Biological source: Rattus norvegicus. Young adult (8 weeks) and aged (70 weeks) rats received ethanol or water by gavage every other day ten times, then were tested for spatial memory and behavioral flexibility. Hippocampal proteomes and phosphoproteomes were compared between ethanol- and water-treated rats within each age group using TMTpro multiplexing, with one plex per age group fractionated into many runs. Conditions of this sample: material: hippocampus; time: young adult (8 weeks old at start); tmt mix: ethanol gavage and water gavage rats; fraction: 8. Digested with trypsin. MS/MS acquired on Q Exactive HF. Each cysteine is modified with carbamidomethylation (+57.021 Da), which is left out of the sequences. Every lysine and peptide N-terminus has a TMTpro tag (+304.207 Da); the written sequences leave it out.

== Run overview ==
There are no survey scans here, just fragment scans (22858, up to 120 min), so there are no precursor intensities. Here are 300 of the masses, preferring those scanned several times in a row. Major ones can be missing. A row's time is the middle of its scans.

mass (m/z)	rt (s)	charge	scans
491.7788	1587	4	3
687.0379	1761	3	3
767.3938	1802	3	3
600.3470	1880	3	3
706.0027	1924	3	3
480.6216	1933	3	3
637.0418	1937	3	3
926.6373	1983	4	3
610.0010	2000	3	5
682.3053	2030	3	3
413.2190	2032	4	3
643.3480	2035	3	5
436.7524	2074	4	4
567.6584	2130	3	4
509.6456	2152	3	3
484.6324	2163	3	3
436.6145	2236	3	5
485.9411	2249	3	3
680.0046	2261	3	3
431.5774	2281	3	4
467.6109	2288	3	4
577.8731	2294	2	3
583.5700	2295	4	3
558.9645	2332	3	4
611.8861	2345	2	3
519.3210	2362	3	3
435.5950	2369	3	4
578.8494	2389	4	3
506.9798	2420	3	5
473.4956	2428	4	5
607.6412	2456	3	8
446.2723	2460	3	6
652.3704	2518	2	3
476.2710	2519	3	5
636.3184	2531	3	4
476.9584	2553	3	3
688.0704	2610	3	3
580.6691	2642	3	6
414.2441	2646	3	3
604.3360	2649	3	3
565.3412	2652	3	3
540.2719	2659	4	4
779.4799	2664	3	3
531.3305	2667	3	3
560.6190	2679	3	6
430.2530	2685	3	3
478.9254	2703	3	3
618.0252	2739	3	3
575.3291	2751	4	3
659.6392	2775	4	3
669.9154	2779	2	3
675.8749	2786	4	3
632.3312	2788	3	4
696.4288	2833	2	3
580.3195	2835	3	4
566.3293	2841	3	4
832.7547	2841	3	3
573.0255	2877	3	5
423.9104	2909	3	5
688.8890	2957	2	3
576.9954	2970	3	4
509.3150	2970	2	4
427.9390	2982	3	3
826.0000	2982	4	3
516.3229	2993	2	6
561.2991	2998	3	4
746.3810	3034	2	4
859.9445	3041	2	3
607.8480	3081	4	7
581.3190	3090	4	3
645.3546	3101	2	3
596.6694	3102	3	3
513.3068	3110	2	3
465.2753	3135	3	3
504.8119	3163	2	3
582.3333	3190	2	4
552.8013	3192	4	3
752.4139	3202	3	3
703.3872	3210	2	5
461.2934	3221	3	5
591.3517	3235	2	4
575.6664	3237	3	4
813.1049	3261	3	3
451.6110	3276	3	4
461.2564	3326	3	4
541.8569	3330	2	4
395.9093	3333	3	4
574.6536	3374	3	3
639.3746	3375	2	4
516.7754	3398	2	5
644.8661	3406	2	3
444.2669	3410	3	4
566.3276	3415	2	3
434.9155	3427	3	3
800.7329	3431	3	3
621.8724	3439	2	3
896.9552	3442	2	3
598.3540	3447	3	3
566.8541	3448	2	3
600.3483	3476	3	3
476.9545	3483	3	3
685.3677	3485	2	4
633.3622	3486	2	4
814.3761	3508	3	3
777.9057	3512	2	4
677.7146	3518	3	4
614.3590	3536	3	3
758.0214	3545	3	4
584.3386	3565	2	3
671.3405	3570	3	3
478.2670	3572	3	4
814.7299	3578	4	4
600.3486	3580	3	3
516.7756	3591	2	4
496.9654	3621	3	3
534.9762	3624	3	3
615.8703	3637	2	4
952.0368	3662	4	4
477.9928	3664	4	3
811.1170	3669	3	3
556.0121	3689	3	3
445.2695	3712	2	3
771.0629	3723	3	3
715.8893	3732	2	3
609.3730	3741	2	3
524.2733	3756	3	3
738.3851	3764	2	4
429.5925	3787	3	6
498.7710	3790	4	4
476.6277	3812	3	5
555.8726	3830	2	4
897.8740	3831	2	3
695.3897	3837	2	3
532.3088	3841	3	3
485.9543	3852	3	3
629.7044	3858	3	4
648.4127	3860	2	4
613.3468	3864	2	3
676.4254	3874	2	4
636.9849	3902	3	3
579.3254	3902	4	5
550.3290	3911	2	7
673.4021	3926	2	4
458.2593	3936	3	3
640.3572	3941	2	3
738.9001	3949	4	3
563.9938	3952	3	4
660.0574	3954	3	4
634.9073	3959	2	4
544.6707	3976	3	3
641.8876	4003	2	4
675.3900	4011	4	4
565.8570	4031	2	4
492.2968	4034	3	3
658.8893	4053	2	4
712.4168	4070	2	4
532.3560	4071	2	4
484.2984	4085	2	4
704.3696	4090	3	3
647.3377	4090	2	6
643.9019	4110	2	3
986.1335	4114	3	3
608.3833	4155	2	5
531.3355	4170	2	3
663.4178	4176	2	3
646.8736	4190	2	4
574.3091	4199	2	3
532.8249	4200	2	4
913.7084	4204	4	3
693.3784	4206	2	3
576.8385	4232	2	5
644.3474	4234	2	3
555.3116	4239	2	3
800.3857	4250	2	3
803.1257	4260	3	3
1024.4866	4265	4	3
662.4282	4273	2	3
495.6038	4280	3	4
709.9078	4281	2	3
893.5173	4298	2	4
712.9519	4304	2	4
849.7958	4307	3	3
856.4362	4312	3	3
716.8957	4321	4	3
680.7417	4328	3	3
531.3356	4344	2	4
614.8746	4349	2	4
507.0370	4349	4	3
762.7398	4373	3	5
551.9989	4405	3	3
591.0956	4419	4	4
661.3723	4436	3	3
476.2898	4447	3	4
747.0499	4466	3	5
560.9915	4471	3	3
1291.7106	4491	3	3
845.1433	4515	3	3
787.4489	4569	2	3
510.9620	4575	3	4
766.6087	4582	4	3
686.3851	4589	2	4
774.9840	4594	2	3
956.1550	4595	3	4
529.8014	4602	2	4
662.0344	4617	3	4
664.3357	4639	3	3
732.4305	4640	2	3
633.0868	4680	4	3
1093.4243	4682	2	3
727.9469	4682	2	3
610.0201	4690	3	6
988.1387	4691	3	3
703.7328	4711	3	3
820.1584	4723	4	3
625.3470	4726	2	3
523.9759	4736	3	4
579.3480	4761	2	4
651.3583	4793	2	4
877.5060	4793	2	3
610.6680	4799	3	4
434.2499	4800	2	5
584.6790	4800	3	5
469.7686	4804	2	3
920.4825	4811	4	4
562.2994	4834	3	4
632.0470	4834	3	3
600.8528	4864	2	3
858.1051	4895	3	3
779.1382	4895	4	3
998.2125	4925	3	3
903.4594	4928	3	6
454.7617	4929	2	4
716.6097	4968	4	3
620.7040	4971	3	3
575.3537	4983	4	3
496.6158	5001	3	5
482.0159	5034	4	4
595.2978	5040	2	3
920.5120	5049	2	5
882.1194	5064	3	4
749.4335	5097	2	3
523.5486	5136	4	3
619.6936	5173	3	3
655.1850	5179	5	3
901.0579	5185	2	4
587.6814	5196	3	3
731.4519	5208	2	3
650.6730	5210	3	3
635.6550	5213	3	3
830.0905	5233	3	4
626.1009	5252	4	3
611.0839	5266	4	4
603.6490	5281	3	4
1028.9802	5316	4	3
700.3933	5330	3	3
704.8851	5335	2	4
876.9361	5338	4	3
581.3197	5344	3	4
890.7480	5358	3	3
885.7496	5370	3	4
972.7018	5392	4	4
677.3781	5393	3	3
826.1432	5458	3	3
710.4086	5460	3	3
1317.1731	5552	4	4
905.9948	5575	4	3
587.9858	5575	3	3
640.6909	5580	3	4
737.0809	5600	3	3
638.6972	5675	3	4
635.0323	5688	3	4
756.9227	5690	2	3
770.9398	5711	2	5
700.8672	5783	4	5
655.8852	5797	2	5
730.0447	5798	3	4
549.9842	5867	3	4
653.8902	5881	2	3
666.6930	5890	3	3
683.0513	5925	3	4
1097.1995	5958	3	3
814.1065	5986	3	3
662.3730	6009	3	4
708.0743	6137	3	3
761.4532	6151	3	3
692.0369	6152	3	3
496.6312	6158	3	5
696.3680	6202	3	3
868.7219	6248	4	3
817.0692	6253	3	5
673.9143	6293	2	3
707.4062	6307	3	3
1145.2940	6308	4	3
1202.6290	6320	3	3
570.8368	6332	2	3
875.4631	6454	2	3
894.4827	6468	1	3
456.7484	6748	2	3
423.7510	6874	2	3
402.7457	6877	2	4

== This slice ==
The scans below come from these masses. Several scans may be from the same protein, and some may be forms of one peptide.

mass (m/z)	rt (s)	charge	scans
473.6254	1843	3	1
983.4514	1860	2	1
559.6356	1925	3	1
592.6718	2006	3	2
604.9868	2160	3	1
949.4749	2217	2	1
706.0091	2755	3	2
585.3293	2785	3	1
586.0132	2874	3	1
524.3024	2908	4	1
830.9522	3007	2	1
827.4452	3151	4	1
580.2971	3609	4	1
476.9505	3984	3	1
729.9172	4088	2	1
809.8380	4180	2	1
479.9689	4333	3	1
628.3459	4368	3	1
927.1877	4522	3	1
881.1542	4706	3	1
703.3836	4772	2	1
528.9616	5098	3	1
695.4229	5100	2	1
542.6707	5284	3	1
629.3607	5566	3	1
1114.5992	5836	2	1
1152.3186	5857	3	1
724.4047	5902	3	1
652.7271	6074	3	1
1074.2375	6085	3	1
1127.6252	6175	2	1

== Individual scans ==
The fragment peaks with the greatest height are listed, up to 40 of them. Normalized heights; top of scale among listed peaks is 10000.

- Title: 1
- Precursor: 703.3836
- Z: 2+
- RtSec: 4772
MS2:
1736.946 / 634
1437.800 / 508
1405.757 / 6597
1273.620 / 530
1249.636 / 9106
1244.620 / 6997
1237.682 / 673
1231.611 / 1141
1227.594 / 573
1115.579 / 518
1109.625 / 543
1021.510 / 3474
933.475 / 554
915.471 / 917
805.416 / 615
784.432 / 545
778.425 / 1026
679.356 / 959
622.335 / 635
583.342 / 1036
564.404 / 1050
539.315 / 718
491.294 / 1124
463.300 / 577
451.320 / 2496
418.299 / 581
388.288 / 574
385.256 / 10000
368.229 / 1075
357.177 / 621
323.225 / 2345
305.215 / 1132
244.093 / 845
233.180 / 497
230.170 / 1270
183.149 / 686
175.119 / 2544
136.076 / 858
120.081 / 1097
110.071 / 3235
Hits:
  WMGVQDPIR [secure, 99%]
Fragment ions: 385.256 [y3], 1405.757 [parent], 1021.510 [b6], 175.119 [y1], 305.215 [tag ion], 491.294 [b1], 368.229 [y3-17], 778.425 [b4], 679.356 [b3], 915.471 [y8], 622.335 [b2], 463.300 [a1], 784.432 [y7]

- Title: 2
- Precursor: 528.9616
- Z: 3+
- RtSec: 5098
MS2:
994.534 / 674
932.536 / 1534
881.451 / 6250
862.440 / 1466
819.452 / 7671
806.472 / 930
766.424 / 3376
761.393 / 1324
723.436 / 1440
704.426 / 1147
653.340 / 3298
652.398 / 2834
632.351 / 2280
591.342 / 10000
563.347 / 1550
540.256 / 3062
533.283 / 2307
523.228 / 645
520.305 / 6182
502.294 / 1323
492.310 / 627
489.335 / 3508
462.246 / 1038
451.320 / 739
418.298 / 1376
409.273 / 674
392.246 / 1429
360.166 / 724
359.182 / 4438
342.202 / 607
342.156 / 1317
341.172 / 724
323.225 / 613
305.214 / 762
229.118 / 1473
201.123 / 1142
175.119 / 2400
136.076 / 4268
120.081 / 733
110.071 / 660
Hits:
  SQAIDLLYW[Oxidation]R [favoured, 75%]
Fragment ions: 591.342 [b3], 819.452 [b5], 881.451 [y6], 520.305 [b2], 359.182 [y2-18], 136.076 [Imm-Y], 766.424 [y5], 653.340 [y4], 540.256 [y3], 175.119 [y1], 563.347 [a3], 932.536 [b6], 229.118 [int ID], 392.246 [b1], 502.294 [b2-18], 704.426 [b4], 201.123 [int ID-28], 305.214 [tag ion], 360.166 [y2-17], 994.534 [y7], 523.228 [y3-17], 492.310 [a2], 342.202 [int IDL]

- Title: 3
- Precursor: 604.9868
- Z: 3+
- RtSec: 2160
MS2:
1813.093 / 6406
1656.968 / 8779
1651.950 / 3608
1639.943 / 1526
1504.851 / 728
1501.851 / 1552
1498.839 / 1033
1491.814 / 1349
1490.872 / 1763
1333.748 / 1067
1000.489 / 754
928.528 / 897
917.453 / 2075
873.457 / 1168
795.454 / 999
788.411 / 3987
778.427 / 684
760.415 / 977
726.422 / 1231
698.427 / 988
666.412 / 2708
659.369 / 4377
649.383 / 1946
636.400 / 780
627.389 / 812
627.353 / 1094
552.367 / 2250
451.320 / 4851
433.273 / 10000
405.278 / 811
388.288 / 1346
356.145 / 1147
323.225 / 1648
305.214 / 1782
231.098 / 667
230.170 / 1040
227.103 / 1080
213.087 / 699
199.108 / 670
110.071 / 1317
Hits:
  QPEEETENTK [secure, 99%]
Fragment ions: 433.273 [b1], 451.320 [y1], 659.369 [b3], 788.411 [b4], 666.412 [y3], 552.367 [y2], 917.453 [b5], 649.383 [y3-17], 305.214 [tag ion], 356.145 [int PEE], 227.103 [int PE], 795.454 [y4], 760.415 [a4], 405.278 [a1], 1000.489 [b6-18], 213.087 [int ET-18], 778.427 [y4-17], 199.108 [int PE-28], 231.098 [int ET]

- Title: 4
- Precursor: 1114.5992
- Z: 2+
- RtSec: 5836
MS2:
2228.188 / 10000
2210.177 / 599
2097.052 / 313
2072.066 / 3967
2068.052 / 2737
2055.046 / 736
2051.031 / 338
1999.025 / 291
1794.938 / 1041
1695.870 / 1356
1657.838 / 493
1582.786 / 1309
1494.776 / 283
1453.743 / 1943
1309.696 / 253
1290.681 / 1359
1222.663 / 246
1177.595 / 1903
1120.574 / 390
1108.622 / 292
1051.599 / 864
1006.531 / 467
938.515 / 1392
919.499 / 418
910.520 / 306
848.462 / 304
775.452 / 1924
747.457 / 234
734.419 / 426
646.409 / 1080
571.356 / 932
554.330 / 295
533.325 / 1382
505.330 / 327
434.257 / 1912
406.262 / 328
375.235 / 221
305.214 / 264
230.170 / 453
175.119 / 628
Hits:
  EVLEYLGNSANYPVSIR [secure, 99%]
Fragment ions: 2228.188 [parent], 1453.743 [y13], 775.452 [b4], 434.257 [b1], 1177.595 [y11], 938.515 [b5], 533.325 [b2], 1290.681 [y12], 1695.870 [y15], 1582.786 [y14], 646.409 [b3], 1794.938 [y16], 571.356 [y5], 1051.599 [b6], 175.119 [y1], 1657.838 [b12], 1006.531 [y9], 734.419 [y6], 919.499 [y8], 1120.574 [y10], 406.262 [a1], 505.330 [a2], 910.520 [a5], 848.462 [y7], 554.330 [y5-17], 1108.622 [b7], 1494.776 [b11], 305.214 [tag ion], 1309.696 [b9], 1222.663 [b8], 747.457 [a4], 375.235 [y3]

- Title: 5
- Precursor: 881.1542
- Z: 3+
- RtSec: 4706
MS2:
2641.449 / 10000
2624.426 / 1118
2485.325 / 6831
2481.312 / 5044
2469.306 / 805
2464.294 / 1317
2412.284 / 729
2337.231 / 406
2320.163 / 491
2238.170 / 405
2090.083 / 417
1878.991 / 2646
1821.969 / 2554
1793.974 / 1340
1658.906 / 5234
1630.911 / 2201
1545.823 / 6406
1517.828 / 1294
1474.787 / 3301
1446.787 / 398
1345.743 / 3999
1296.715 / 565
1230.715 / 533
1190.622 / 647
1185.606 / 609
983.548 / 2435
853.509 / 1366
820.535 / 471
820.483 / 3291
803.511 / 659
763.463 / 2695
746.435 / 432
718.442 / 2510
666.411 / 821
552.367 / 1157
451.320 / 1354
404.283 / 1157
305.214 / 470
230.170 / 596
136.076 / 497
Hits:
  VFLRPSPEDEAIYGPNTK [secure, 99%]
Fragment ions: 2641.449 [parent], 1545.823 [b11], 1658.906 [b12], 1345.743 [b9], 1474.787 [b10], 820.483 [y5], 763.463 [y4], 1878.991 [b14], 1821.969 [b13], 983.548 [y6], 1630.911 [a12], 451.320 [y1], 1793.974 [a13], 1517.828 [a11], 404.283 [b1], 552.367 [y2], 666.411 [y3], 803.511 [b4-17], 1296.715 [y9], 1230.715 [b8], 136.076 [Imm-Y], 820.535 [b4], 305.214 [tag ion], 746.435 [y4-17], 2090.083 [b16], 2238.170 [y17], 1446.787 [a10]

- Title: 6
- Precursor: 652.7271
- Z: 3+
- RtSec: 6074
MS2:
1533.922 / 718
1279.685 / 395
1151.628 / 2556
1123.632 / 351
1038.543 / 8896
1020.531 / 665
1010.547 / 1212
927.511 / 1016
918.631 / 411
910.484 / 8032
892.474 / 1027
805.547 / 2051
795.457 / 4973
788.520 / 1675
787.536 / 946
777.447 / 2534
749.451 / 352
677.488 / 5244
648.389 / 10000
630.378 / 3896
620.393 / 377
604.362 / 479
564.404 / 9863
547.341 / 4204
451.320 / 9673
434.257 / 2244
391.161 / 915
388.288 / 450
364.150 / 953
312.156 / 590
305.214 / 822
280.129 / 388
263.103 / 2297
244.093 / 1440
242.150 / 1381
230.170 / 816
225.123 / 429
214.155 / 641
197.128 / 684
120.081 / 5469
Hits:
  ELTFDQLQLLK [secure, 99%]
Fragment ions: 648.389 [b3], 564.404 [y2], 451.320 [y1], 1038.543 [b6], 910.484 [b5], 120.081 [Imm-F], 677.488 [y3], 795.457 [b4], 547.341 [b2], 630.378 [b3-18], 1151.628 [b7], 777.447 [b4-18], 263.103 [int FD], 434.257 [b1], 805.547 [y4], 788.520 [y4-17], 244.093 [int DQ], 242.150 [int QL], 1010.547 [a6], 892.474 [b5-18], 364.150 [int TFD], 787.536 [y4-18], 391.161 [int FDQ], 305.214 [tag ion], 1020.531 [b6-18], 214.155 [int QL-28], 918.631 [y5], 1279.685 [b8], 620.393 [a3], 1123.632 [a7]

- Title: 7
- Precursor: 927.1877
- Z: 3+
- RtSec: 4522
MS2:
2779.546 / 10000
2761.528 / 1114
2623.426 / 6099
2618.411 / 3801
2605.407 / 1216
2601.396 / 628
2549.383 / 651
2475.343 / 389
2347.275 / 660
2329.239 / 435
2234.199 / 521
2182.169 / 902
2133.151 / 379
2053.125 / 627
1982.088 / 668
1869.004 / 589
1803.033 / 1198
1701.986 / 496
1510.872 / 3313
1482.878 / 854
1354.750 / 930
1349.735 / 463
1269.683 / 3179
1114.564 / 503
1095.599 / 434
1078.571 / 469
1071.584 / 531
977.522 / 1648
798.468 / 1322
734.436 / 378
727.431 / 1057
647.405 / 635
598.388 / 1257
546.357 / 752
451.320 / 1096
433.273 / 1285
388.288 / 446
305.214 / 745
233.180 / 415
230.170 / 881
Hits:
  QLTSQDTKPTCLAEFK [secure, 99%]
Fragment ions: 2779.546 [parent], 1510.872 [b8], 1269.683 [y8], 977.522 [b6], 798.468 [y4], 433.273 [b1], 598.388 [y2], 1803.033 [y10], 451.320 [y1], 727.431 [y3], 2182.169 [b14], 1482.878 [a8], 546.357 [b2], 305.214 [tag ion], 1982.088 [b12], 2347.275 [y15], 647.405 [b3], 2053.125 [b13], 1869.004 [b11], 1071.584 [y6], 2234.199 [y14], 1701.986 [y9], 1078.571 [b7], 2329.239 [b15], 2133.151 [y13], 734.436 [b4]

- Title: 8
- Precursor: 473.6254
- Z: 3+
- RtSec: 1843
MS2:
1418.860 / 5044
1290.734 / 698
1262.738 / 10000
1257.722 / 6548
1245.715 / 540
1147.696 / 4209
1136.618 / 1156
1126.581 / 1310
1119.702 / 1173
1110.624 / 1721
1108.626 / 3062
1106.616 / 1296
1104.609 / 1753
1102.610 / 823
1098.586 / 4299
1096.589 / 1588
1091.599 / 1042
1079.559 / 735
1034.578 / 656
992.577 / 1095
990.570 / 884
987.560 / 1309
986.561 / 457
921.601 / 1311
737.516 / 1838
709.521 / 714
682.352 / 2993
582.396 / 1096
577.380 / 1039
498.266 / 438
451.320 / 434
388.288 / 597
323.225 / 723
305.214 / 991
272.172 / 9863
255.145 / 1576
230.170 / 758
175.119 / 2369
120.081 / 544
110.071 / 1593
Hits:
  KPSPEPR [probable, 95%]
Fragment ions: 272.172 [y2], 1418.860 [parent], 1147.696 [b5], 682.352 [y6], 175.119 [y1], 737.516 [b1], 255.145 [y2-17], 921.601 [b3], 1119.702 [a5], 305.214 [tag ion], 709.521 [a1], 498.266 [y4]

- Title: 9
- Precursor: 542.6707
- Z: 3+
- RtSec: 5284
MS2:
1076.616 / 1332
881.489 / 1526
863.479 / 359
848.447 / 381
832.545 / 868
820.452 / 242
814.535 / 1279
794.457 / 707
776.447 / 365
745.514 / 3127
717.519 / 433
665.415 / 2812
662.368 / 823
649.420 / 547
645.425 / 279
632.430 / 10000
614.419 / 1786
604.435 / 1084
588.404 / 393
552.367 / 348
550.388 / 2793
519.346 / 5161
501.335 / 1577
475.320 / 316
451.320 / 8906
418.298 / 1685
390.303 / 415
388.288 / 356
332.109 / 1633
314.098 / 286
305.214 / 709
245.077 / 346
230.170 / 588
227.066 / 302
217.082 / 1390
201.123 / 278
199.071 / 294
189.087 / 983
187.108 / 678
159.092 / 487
Hits:
  LTLISEDVK [secure, 99%]
Fragment ions: 632.430 [b3], 451.320 [y1], 519.346 [b2], 745.514 [b4], 665.415 [y3], 550.388 [y2], 614.419 [b3-18], 418.298 [b1], 332.109 [int SED], 501.335 [b2-18], 881.489 [y5], 217.082 [int SE], 1076.616 [b7], 814.535 [b5-18], 604.435 [a3], 189.087 [int SE-28], 832.545 [b5], 305.214 [tag ion], 794.457 [y4], 717.519 [a4], 390.303 [a1], 776.447 [y4-18], 863.479 [y5-18], 245.077 [int ED], 227.066 [int ED-18], 199.071 [int SE-18], 314.098 [int SED-18], 201.123 [int IS]

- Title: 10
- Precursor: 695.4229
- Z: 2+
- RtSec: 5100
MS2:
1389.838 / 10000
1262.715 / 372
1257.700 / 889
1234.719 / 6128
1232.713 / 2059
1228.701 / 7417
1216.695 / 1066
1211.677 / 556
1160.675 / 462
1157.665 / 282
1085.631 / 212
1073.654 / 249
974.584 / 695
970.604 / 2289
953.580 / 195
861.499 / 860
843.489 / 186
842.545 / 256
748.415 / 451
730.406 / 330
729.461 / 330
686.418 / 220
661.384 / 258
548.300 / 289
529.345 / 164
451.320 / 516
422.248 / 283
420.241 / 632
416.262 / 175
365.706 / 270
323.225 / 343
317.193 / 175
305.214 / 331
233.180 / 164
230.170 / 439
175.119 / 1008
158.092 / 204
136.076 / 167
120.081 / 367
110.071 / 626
Hits:
  DQLSLLVAAR [secure, 99%]
Fragment ions: 1389.838 [parent], 970.604 [y9], 175.119 [y1], 861.499 [b5], 974.584 [b6], 420.241 [b1], 748.415 [b4], 305.214 [tag ion], 729.461 [y7], 730.406 [b4-18], 548.300 [b2], 661.384 [b3], 842.545 [y8], 1073.654 [b7], 686.418 [parent-18^2+], 158.092 [y1-17], 953.580 [y9-17], 843.489 [b5-18], 317.193 [y3], 416.262 [y4], 529.345 [y5]

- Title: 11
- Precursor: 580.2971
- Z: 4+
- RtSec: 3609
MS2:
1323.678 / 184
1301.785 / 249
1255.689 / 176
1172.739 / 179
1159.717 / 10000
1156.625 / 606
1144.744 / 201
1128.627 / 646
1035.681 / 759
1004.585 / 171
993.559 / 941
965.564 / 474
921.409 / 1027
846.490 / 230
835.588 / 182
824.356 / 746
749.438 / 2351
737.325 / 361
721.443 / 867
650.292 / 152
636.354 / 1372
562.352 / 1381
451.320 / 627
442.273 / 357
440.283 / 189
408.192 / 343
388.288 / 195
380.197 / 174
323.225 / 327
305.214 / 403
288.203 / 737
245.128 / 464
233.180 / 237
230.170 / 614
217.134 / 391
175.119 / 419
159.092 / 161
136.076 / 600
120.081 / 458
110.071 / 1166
Hits:
  HHGIPFYVAAPSSSCDLR [secure, 99%]
Fragment ions: 749.438 [b4], 636.354 [b3], 110.071 [Imm-H], 921.409 [y8], 993.559 [b6], 721.443 [a4], 824.356 [y7], 288.203 [y2], 1128.627 [a7], 1156.625 [b7], 136.076 [Imm-Y], 965.564 [a6], 120.081 [Imm-F], 175.119 [y1], 305.214 [tag ion], 737.325 [y6], 442.273 [b1], 408.192 [int PFY], 846.490 [b5], 1255.689 [b8], 650.292 [y5]

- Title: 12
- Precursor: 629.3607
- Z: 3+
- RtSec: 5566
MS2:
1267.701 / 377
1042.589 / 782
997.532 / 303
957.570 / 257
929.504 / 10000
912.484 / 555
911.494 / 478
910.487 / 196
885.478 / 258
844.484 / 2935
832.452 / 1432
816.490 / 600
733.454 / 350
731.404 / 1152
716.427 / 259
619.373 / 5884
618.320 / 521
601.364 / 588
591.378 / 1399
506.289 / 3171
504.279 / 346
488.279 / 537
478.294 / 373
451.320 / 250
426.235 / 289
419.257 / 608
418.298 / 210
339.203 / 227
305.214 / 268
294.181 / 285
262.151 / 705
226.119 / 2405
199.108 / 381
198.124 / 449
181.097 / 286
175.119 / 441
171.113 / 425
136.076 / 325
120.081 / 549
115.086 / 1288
Hits:
  NSLPQIPTLNLESR [secure, 99%]
Fragment ions: 929.504 [y8], 619.373 [b3], 506.289 [b2], 844.484 [b5], 226.119 [int PQ], 832.452 [y7], 591.378 [a3], 731.404 [y6], 1042.589 [y9], 262.151 [y2], 419.257 [b1], 816.490 [a5], 601.364 [b3-18], 912.484 [y8-17], 488.279 [b2-18], 618.320 [y5], 911.494 [y8-18], 198.124 [int PQ-28], 175.119 [y1], 171.113 [int PT-28], 199.108 [int PT], 1267.701 [y11], 478.294 [a2], 504.279 [y4], 426.235 [int SLPQ], 181.097 [int PT-18], 305.214 [tag ion], 716.427 [b4], 957.570 [b6], 339.203 [int LPQ]

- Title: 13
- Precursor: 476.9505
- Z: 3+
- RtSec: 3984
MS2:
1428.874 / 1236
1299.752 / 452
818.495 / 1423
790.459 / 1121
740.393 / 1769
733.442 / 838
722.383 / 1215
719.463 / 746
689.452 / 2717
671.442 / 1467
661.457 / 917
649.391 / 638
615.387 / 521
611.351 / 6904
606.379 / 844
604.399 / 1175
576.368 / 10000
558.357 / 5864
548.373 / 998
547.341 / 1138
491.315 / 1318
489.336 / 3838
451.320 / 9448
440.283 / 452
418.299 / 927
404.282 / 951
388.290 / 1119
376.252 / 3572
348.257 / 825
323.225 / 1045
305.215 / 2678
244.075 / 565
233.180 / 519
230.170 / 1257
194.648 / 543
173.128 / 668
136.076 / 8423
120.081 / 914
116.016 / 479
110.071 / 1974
Hits:
  ALSLECK [secure, 99%]
Fragment ions: 576.368 [b3], 451.320 [y1], 611.351 [y2], 558.357 [b3-18], 489.336 [b2], 376.252 [b1], 689.452 [b4], 305.215 [tag ion], 740.393 [y3], 671.442 [b4-18], 818.495 [b5], 722.383 [y3-18], 548.373 [a3], 661.457 [a4], 348.257 [a1]

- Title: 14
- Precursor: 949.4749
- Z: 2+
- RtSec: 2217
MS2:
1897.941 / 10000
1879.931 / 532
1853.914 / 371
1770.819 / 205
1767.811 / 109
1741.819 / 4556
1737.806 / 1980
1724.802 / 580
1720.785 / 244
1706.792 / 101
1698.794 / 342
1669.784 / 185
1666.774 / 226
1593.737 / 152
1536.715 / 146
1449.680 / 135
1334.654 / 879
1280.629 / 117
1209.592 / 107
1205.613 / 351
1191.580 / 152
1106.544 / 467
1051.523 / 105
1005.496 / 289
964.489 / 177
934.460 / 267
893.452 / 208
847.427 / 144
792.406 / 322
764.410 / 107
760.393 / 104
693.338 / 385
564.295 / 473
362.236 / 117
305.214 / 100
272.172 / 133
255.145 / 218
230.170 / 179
Hits:
  GSDEVTASSAATGTSPR [secure, 99%]
Fragment ions: 1897.941 [parent], 1334.654 [y14], 564.295 [b3], 1106.544 [y12], 693.338 [b4], 1205.613 [y13], 792.406 [b5], 1005.496 [y11], 934.460 [y10], 255.145 [y2-17], 893.452 [b6], 964.489 [b7], 1191.580 [b10-18], 1536.715 [y16], 847.427 [y9], 1449.680 [y15], 272.172 [y2], 1280.629 [b11], 362.236 [b1], 764.410 [a5], 1209.592 [b10], 1051.523 [b8], 760.393 [y8], 305.214 [tag ion]

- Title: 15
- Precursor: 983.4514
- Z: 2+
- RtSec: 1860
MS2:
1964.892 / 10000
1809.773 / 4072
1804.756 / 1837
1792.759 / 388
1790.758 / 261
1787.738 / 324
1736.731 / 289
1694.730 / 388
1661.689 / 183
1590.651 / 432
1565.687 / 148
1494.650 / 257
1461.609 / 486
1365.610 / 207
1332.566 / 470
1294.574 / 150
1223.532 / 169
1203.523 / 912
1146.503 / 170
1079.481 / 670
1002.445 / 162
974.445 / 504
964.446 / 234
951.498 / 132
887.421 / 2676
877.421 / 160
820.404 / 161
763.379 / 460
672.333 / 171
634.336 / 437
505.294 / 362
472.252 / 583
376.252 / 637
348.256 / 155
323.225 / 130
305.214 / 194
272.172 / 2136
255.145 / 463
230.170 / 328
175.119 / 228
Hits:
  AEEEGGSDGSAAEAEPR [secure, 99%]
Fragment ions: 887.421 [y9], 272.172 [y2], 1203.523 [y13], 1079.481 [b8], 376.252 [b1], 472.252 [y4], 974.445 [parent-18^2+], 1461.609 [y15], 1332.566 [y14], 255.145 [y2-17], 763.379 [b4], 634.336 [b3], 1590.651 [y16], 1694.730 [b15], 505.294 [b2], 1494.650 [b13], 964.446 [b7], 175.119 [y1], 1365.610 [b12], 305.214 [tag ion], 672.333 [y6], 1146.503 [y12], 1223.532 [b10], 1002.445 [y10], 820.404 [b5], 877.421 [b6], 348.256 [a1], 1294.574 [b11], 1565.687 [b14]

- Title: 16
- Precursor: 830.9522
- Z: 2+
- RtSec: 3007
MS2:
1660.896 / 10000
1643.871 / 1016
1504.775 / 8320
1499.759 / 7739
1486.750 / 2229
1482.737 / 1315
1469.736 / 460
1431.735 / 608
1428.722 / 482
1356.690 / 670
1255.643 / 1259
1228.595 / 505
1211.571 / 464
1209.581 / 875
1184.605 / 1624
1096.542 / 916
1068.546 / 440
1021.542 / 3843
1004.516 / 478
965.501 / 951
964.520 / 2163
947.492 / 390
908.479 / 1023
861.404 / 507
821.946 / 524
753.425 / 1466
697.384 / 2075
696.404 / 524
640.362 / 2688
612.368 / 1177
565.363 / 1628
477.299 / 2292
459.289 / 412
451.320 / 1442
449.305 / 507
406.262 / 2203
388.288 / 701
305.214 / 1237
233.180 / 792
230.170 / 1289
Hits:
  TAYGPNGMNK [secure, 99%]
Fragment ions: 1660.896 [parent], 1021.542 [y7], 640.362 [b3], 477.299 [b2], 406.262 [b1], 964.520 [y6], 697.384 [b4], 565.363 [y2], 1184.605 [y8], 753.425 [y4], 451.320 [y1], 1255.643 [y9], 305.214 [tag ion], 612.368 [a3], 908.479 [b6], 965.501 [b7], 1096.542 [b8], 696.404 [y3], 821.946 [parent-18^2+], 449.305 [a2], 1004.516 [y7-17], 1068.546 [a8], 459.289 [b2-18], 947.492 [b7-18]

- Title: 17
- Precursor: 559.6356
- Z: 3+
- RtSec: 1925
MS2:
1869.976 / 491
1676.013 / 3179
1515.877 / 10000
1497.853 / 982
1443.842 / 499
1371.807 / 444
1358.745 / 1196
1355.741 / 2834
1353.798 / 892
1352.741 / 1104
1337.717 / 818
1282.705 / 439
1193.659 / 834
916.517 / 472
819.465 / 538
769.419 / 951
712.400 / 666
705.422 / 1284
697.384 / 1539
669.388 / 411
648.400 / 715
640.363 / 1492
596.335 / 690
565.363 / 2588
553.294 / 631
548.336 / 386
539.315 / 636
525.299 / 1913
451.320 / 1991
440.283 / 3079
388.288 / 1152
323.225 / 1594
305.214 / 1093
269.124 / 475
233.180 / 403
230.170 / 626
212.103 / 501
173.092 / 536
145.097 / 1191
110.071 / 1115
Against scan 16, this peptide measures about 16.00 Da heavier. Shared peaks include scan 16's b3, b4, y1 and y2. Moved by the same mass: that scan's y3 to 712.400, y4 to 769.419.
Hits:
  TAYGPNGM[Oxidation]NK [secure, 99%]
Fragment ions: 565.363 [y2], 451.320 [y1], 697.384 [b4], 640.363 [b3], 705.422 [y4-64], 305.214 [tag ion], 769.419 [y4], 648.400 [y3-64], 712.400 [y3], 819.465 [y5-64], 916.517 [y6-64], 669.388 [a4], 548.336 [y2-17]

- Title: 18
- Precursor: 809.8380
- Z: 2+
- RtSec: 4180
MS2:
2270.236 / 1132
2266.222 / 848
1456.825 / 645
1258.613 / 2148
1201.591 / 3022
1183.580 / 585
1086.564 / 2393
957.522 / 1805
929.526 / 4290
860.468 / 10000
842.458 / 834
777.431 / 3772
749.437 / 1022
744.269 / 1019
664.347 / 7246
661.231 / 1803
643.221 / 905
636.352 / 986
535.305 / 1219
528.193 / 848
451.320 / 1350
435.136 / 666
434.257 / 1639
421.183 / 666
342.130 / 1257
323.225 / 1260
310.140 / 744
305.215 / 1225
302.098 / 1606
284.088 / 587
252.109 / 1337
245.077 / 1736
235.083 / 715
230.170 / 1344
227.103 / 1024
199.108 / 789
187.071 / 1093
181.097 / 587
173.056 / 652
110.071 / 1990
Hits: none found

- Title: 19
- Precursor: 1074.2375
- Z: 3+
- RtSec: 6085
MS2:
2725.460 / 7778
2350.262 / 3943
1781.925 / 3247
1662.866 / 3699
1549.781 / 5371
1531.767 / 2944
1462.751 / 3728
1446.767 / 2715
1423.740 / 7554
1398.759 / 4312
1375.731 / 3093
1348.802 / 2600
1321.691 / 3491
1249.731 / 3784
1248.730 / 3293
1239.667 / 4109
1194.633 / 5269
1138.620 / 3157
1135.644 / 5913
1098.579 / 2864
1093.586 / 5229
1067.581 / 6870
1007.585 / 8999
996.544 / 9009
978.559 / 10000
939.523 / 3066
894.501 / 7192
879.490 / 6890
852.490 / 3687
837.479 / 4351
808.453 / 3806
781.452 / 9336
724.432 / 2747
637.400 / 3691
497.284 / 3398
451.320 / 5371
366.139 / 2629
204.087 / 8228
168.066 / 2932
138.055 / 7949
Hits:
  QDLFAVDTQTGSITSLTAAGSAGSWK [secure, 99%]
Fragment ions: 978.559 [b6], 781.452 [y4], 996.544 [y7], 1423.740 [b10], 879.490 [b5], 1067.581 [y8], 451.320 [y1], 1549.781 [b12-18], 1194.633 [b8], 1093.586 [b7], 1239.667 [y10], 808.453 [b4], 1462.751 [b11-18], 1662.866 [b13-18], 637.400 [y2], 852.490 [y5], 1781.925 [b14], 1138.620 [y9], 939.523 [y6], 724.432 [y3]

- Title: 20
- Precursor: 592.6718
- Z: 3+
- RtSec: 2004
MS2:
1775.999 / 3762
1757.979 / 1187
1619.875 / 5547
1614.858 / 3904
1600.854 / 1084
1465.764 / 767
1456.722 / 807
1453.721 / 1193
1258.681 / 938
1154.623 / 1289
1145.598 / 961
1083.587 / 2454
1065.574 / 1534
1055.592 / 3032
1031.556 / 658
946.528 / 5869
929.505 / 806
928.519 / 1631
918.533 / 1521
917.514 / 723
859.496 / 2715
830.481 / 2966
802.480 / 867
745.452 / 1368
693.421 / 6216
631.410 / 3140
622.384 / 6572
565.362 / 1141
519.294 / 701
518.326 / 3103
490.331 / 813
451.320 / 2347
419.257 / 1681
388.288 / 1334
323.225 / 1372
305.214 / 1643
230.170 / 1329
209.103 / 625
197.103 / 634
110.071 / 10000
Hits: no peptide assigned

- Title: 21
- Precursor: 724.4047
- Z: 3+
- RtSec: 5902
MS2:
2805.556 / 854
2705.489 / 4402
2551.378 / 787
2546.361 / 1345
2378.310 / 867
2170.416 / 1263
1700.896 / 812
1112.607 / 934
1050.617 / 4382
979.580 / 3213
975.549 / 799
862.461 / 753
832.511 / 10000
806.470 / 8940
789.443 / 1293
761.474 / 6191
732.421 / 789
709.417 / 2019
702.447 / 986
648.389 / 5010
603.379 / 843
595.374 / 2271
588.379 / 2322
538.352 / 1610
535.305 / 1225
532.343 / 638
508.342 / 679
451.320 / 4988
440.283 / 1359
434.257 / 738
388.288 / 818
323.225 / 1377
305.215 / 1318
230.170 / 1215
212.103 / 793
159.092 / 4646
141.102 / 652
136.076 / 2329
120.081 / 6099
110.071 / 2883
Hits:
  ETIIAFAWEPNGSK [secure, 99%]
Fragment ions: 832.511 [b5], 806.470 [y5], 761.474 [b4], 120.081 [Imm-F], 648.389 [b3], 451.320 [y1], 159.092 [Imm-W], 1050.617 [b7], 979.580 [b6], 595.374 [y3], 709.417 [y4], 538.352 [y2], 305.215 [tag ion], 789.443 [y5-17], 535.305 [b2], 212.103 [int PN], 434.257 [b1]

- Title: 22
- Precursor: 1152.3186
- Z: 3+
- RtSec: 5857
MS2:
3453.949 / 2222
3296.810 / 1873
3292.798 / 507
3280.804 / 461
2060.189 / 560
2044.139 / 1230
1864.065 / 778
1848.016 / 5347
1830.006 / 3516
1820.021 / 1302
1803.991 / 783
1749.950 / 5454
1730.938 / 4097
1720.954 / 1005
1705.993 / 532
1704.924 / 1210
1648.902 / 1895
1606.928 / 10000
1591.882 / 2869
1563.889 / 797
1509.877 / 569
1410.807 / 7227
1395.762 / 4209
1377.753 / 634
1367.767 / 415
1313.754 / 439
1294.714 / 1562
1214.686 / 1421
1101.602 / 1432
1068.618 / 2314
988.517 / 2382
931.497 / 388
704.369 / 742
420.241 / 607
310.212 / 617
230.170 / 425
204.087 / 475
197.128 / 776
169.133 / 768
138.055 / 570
Hits:
  DSEKPETPVGTVPVPVLIGNISGQGLSR [secure, 99%]
Fragment ions: 1606.928 [y16], 1410.807 [y14], 1749.950 [b11], 1395.762 [b7], 1591.882 [b9], 988.517 [y10], 1068.618 [b4], 1648.902 [b10], 1294.714 [b6], 1101.602 [y11], 1214.686 [y12], 1563.889 [a9], 1864.065 [y19], 197.128 [int PV], 169.133 [int PV-28], 704.369 [y7], 1377.753 [b7-18], 310.212 [int PVL], 420.241 [b1], 1509.877 [y15], 2060.189 [y21], 1705.993 [y17], 3280.804 [b27], 1313.754 [y13], 1367.767 [a7], 931.497 [y9]

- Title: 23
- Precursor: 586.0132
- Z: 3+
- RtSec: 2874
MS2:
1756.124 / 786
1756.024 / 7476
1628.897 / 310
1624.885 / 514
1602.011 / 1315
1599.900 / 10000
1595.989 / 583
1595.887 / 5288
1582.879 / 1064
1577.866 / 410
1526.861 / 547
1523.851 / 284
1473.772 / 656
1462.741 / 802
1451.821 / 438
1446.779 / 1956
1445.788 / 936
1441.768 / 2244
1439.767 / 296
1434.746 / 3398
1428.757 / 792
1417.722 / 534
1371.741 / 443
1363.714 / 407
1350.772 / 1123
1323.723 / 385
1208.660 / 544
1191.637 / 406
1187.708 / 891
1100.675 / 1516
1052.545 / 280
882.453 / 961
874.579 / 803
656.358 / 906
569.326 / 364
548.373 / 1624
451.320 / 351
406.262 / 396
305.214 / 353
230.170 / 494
Hits:
  TYSPELGRPK [secure, 99%]
Fragment ions: 1756.024 [parent], 548.373 [y2], 1100.675 [y7], 1350.772 [y9], 882.453 [b5], 656.358 [b3], 1187.708 [y8], 874.579 [y5], 1208.660 [b8], 1191.637 [b8-17], 406.262 [b1], 569.326 [b2], 305.214 [tag ion], 451.320 [y1]

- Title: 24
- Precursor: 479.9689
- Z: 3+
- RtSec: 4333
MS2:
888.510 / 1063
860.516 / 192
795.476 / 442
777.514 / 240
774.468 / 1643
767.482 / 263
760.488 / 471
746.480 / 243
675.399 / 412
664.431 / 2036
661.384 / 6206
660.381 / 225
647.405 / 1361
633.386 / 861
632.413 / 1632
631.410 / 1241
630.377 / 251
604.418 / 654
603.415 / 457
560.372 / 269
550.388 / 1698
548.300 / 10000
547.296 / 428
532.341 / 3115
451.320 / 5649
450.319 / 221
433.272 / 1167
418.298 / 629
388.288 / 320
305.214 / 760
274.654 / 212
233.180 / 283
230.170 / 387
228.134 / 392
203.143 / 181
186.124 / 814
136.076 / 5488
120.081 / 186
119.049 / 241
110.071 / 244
Hits:
  QDLLNVK [secure, 99%]
Fragment ions: 548.300 [b2], 661.384 [b3], 451.320 [y1], 664.431 [y3], 550.388 [y2], 774.468 [b4], 647.405 [y3-17], 433.272 [b1], 888.510 [b5], 633.386 [a3], 305.214 [tag ion], 760.488 [y4-17], 228.134 [int LN], 777.514 [y4], 860.516 [a5]

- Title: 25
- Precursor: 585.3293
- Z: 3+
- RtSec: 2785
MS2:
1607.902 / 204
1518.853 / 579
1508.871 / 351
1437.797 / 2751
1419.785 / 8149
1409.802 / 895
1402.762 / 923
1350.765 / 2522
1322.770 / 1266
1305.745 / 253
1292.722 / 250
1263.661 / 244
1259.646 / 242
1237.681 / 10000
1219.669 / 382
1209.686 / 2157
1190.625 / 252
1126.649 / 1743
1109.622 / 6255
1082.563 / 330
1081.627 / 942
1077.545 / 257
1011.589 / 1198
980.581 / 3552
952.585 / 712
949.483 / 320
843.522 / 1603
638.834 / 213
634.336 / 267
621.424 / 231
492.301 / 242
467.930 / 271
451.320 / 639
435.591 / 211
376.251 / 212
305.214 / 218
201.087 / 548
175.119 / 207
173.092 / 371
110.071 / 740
Hits: unidentified

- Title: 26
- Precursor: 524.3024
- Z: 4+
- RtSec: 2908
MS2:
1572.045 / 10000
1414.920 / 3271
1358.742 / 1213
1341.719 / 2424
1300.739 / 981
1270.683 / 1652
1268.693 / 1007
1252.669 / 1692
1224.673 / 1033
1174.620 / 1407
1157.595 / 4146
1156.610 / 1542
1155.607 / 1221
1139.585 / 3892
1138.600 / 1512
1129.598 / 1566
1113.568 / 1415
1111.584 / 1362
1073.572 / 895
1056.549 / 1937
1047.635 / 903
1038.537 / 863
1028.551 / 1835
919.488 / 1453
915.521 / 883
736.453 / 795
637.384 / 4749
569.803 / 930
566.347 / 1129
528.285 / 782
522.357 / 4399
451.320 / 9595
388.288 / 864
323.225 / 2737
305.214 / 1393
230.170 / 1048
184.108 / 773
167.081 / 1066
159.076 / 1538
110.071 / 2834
Hits:
  QMLTASHTLAVDAK [probable, 90%]
Fragment ions: 451.320 [y1], 637.384 [y3], 522.357 [y2], 1157.595 [b8-17], 110.071 [Imm-H], 1341.719 [b10-17], 1056.549 [b7-17], 1270.683 [b9-17], 1156.610 [b8-18], 159.076 [int AS], 919.488 [b6-17], 1174.620 [b8], 305.214 [tag ion], 1358.742 [b10], 1073.572 [b7], 736.453 [y4], 528.285 [b7-18^2+]

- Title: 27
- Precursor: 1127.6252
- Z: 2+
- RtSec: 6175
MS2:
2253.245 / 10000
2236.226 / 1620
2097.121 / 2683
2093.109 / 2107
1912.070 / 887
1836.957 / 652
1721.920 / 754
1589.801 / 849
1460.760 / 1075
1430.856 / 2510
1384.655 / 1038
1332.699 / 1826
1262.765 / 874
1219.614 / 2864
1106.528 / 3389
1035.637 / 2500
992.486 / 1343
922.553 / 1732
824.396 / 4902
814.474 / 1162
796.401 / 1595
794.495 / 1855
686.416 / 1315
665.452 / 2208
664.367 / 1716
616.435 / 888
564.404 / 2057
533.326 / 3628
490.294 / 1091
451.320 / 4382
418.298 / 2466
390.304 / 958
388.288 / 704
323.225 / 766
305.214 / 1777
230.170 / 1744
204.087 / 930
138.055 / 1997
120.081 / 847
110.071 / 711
Hits:
  IDMCPANILQETLK [secure, 99%]
Fragment ions: 824.396 [b4], 451.320 [y1], 533.326 [b2], 1106.528 [b7], 1219.614 [b8], 1430.856 [y10], 1035.637 [y6], 418.298 [b1], 665.452 [y3], 564.404 [y2], 794.495 [y4], 1332.699 [b9], 305.214 [tag ion], 922.553 [y5], 664.367 [b3], 796.401 [a4], 992.486 [b6], 1460.760 [b10], 390.304 [a1], 1262.765 [y8], 1589.801 [b11], 1721.920 [y12], 1836.957 [y13]

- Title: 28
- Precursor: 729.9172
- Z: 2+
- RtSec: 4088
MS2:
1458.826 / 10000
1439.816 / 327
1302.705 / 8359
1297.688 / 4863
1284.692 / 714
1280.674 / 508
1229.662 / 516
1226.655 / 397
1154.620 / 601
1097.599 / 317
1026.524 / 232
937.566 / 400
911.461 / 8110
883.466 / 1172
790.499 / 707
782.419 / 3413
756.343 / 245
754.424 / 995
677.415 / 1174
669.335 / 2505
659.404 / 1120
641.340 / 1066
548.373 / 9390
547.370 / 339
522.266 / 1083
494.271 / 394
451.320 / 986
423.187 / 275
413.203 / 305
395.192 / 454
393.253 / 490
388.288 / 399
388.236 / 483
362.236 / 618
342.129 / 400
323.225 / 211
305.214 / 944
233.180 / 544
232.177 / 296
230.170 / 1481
Hits:
  GCFLEPK [secure, 99%]
Fragment ions: 1458.826 [parent], 548.373 [y2], 911.461 [b5], 782.419 [b4], 669.335 [b3], 677.415 [y3], 883.466 [a5], 659.404 [y3-18], 522.266 [b2], 641.340 [a3], 754.424 [a4], 451.320 [y1], 305.214 [tag ion], 790.499 [y4], 362.236 [b1], 937.566 [y5], 494.271 [a2], 1097.599 [y6]

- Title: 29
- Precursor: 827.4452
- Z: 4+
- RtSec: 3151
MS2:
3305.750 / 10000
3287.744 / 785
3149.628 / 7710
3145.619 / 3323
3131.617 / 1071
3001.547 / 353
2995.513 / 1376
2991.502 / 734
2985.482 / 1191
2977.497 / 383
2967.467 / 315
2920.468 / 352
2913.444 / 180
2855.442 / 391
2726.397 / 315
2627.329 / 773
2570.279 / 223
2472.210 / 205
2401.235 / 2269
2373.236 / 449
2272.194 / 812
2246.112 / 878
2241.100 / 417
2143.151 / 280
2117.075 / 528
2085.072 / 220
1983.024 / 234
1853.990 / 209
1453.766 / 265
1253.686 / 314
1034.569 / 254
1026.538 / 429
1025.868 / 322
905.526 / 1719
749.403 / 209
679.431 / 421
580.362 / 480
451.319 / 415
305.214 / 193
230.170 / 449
Hits:
  EEKEEAEEKEEEPEVEK [probable, 90%]
Fragment ions: 905.526 [y5], 580.362 [y2], 679.431 [y3], 451.319 [y1], 1253.686 [b5], 1453.766 [b7], 1034.569 [y6], 1983.024 [y11], 1853.990 [y10], 305.214 [tag ion]

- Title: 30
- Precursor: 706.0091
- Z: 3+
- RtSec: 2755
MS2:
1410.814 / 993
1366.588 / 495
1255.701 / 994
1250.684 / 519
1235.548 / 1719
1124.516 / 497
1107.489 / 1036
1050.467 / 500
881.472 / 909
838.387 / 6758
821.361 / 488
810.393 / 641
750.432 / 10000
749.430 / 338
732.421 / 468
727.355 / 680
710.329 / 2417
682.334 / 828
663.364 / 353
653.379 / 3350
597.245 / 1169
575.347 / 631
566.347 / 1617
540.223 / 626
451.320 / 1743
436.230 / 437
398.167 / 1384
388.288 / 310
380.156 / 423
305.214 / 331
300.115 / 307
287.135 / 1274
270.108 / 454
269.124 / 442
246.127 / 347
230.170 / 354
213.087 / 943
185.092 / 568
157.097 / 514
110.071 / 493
Hits: unidentified

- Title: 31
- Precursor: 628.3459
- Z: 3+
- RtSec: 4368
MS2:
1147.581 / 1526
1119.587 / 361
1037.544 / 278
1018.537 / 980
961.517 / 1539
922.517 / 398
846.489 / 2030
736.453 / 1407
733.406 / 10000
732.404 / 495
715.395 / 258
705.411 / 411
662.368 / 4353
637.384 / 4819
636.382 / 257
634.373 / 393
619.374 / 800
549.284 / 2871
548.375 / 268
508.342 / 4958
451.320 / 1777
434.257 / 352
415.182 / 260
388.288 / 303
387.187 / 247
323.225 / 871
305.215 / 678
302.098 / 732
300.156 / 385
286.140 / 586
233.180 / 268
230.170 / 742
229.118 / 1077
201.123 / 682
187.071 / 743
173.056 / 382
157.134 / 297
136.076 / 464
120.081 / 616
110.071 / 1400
Hits:
  EDIAIN[Deamidated]GEVEGK [secure, 99%]
Fragment ions: 733.406 [b4], 508.342 [y2], 637.384 [y3], 662.368 [b3], 549.284 [b2], 846.489 [b5], 451.320 [y1], 961.517 [b6], 1147.581 [b8], 736.453 [y4], 229.118 [int DI], 1018.537 [b7], 619.374 [y3-18], 187.071 [int GE], 302.098 [int N[Deamidated]GE], 201.123 [int DI-28], 305.215 [tag ion], 286.140 [int IN[Deamidated]G], 705.411 [a4], 922.517 [y6], 634.373 [a3], 300.156 [int DIA], 173.056 [int N[Deamidated]G], 1119.587 [a8], 434.257 [b1], 1037.544 [y7], 415.182 [int IN[Deamidated]GE], 715.395 [b4-18]

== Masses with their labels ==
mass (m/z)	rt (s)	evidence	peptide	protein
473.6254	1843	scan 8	KPSPEPR	Tjp2
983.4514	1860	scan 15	AEEEGGSDGSAAEAEPR	Eif3b
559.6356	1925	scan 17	TAYGPNGM[Oxidation]NK	Cct8
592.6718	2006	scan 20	unlabelled	-
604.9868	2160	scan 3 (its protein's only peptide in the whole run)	QPEEETENTK	Pcm1 (rests on one peptide)
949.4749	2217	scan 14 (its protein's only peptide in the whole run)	GSDEVTASSAATGTSPR	Cast (rests on one peptide)
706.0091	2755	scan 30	unlabelled	-
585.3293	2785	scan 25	unlabelled	-
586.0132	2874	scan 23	TYSPELGRPK	Vipas39
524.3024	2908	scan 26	QMLTASHTLAVDAK	Ptk2b
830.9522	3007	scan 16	TAYGPNGMNK	Cct8
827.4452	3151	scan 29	EEKEEAEEKEEEPEVEK	Nefm
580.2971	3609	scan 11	HHGIPFYVAAPSSSCDLR	Mri1
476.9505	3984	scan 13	ALSLECK	Mon2
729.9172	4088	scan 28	GCFLEPK	Gpcpd1
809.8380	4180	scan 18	unlabelled	-
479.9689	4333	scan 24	QDLLNVK	Nefm (or a close relative)
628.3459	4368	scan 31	EDIAIN[Deamidated]GEVEGK	Nefm
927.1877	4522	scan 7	QLTSQDTKPTCLAEFK	Ptk2b
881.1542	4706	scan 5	VFLRPSPEDEAIYGPNTK	Tjp2
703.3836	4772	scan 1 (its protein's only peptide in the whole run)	WMGVQDPIR	Cers4 (rests on one peptide)
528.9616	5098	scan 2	SQAIDLLYW[Oxidation]R (uncertain)	Rtn1, if the peptide is right
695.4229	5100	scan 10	DQLSLLVAAR	Mri1
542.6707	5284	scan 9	LTLISEDVK	Ptpn1
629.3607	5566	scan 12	NSLPQIPTLNLESR	Ptk2b
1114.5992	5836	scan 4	EVLEYLGNSANYPVSIR	Trappc4
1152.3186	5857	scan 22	DSEKPETPVGTVPVPVLIGNISGQGLSR	Mon2
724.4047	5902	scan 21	ETIIAFAWEPNGSK	Eif3b
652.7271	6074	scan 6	ELTFDQLQLLK	Gpcpd1
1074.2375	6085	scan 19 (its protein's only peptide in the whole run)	QDLFAVDTQTGSITSLTAAGSAGSWK	Apeh (rests on one peptide)
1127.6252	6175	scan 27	IDMCPANILQETLK	Gtpbp1

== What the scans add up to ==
- Scans 5 and 8: 2 peptides of Tight junction protein 2 (Tjp2, A0ABK0LFN1). These scans cover residues 542-559 and 1012-1018 of its 1234 residues.
- Scans 6 and 28: 2 peptides of Glycerophosphocholine phosphodiesterase GPCPD1 (Gpcpd1, Q80VJ4). These scans cover residues 69-75 and 399-409 of its 672 residues.
- Scans 7, 12 and 26: 3 peptides of Protein-tyrosine kinase 2-beta (Ptk2b, P70600). These scans cover residues 288-303, 374-387 and 975-988 of its 1009 residues.
- Scans 10 and 11: 2 peptides of Methylthioribose-1-phosphate isomerase (Mri1, Q5HZE4). These scans cover residues 81-90 and 271-288 of its 369 residues.
- Scans 13 and 22: 2 peptides of Protein MON2 homolog (Mon2, D3ZCG3). These scans cover residues 23-29 and 1179-1206 of its 1715 residues.
- Scans 15 and 21: 2 peptides of Eukaryotic translation initiation factor 3 subunit B (Eif3b, Q4G061). These scans cover residues 108-124 and 546-559 of its 797 residues.
- Scans 24, 29 and 31: 3 peptides of Neurofilament medium polypeptide (Nefm, P12839). These scans cover residues 384-390, 486-502 and 728-739 of its 846 residues. 1 of the peptides could also come from a close relative.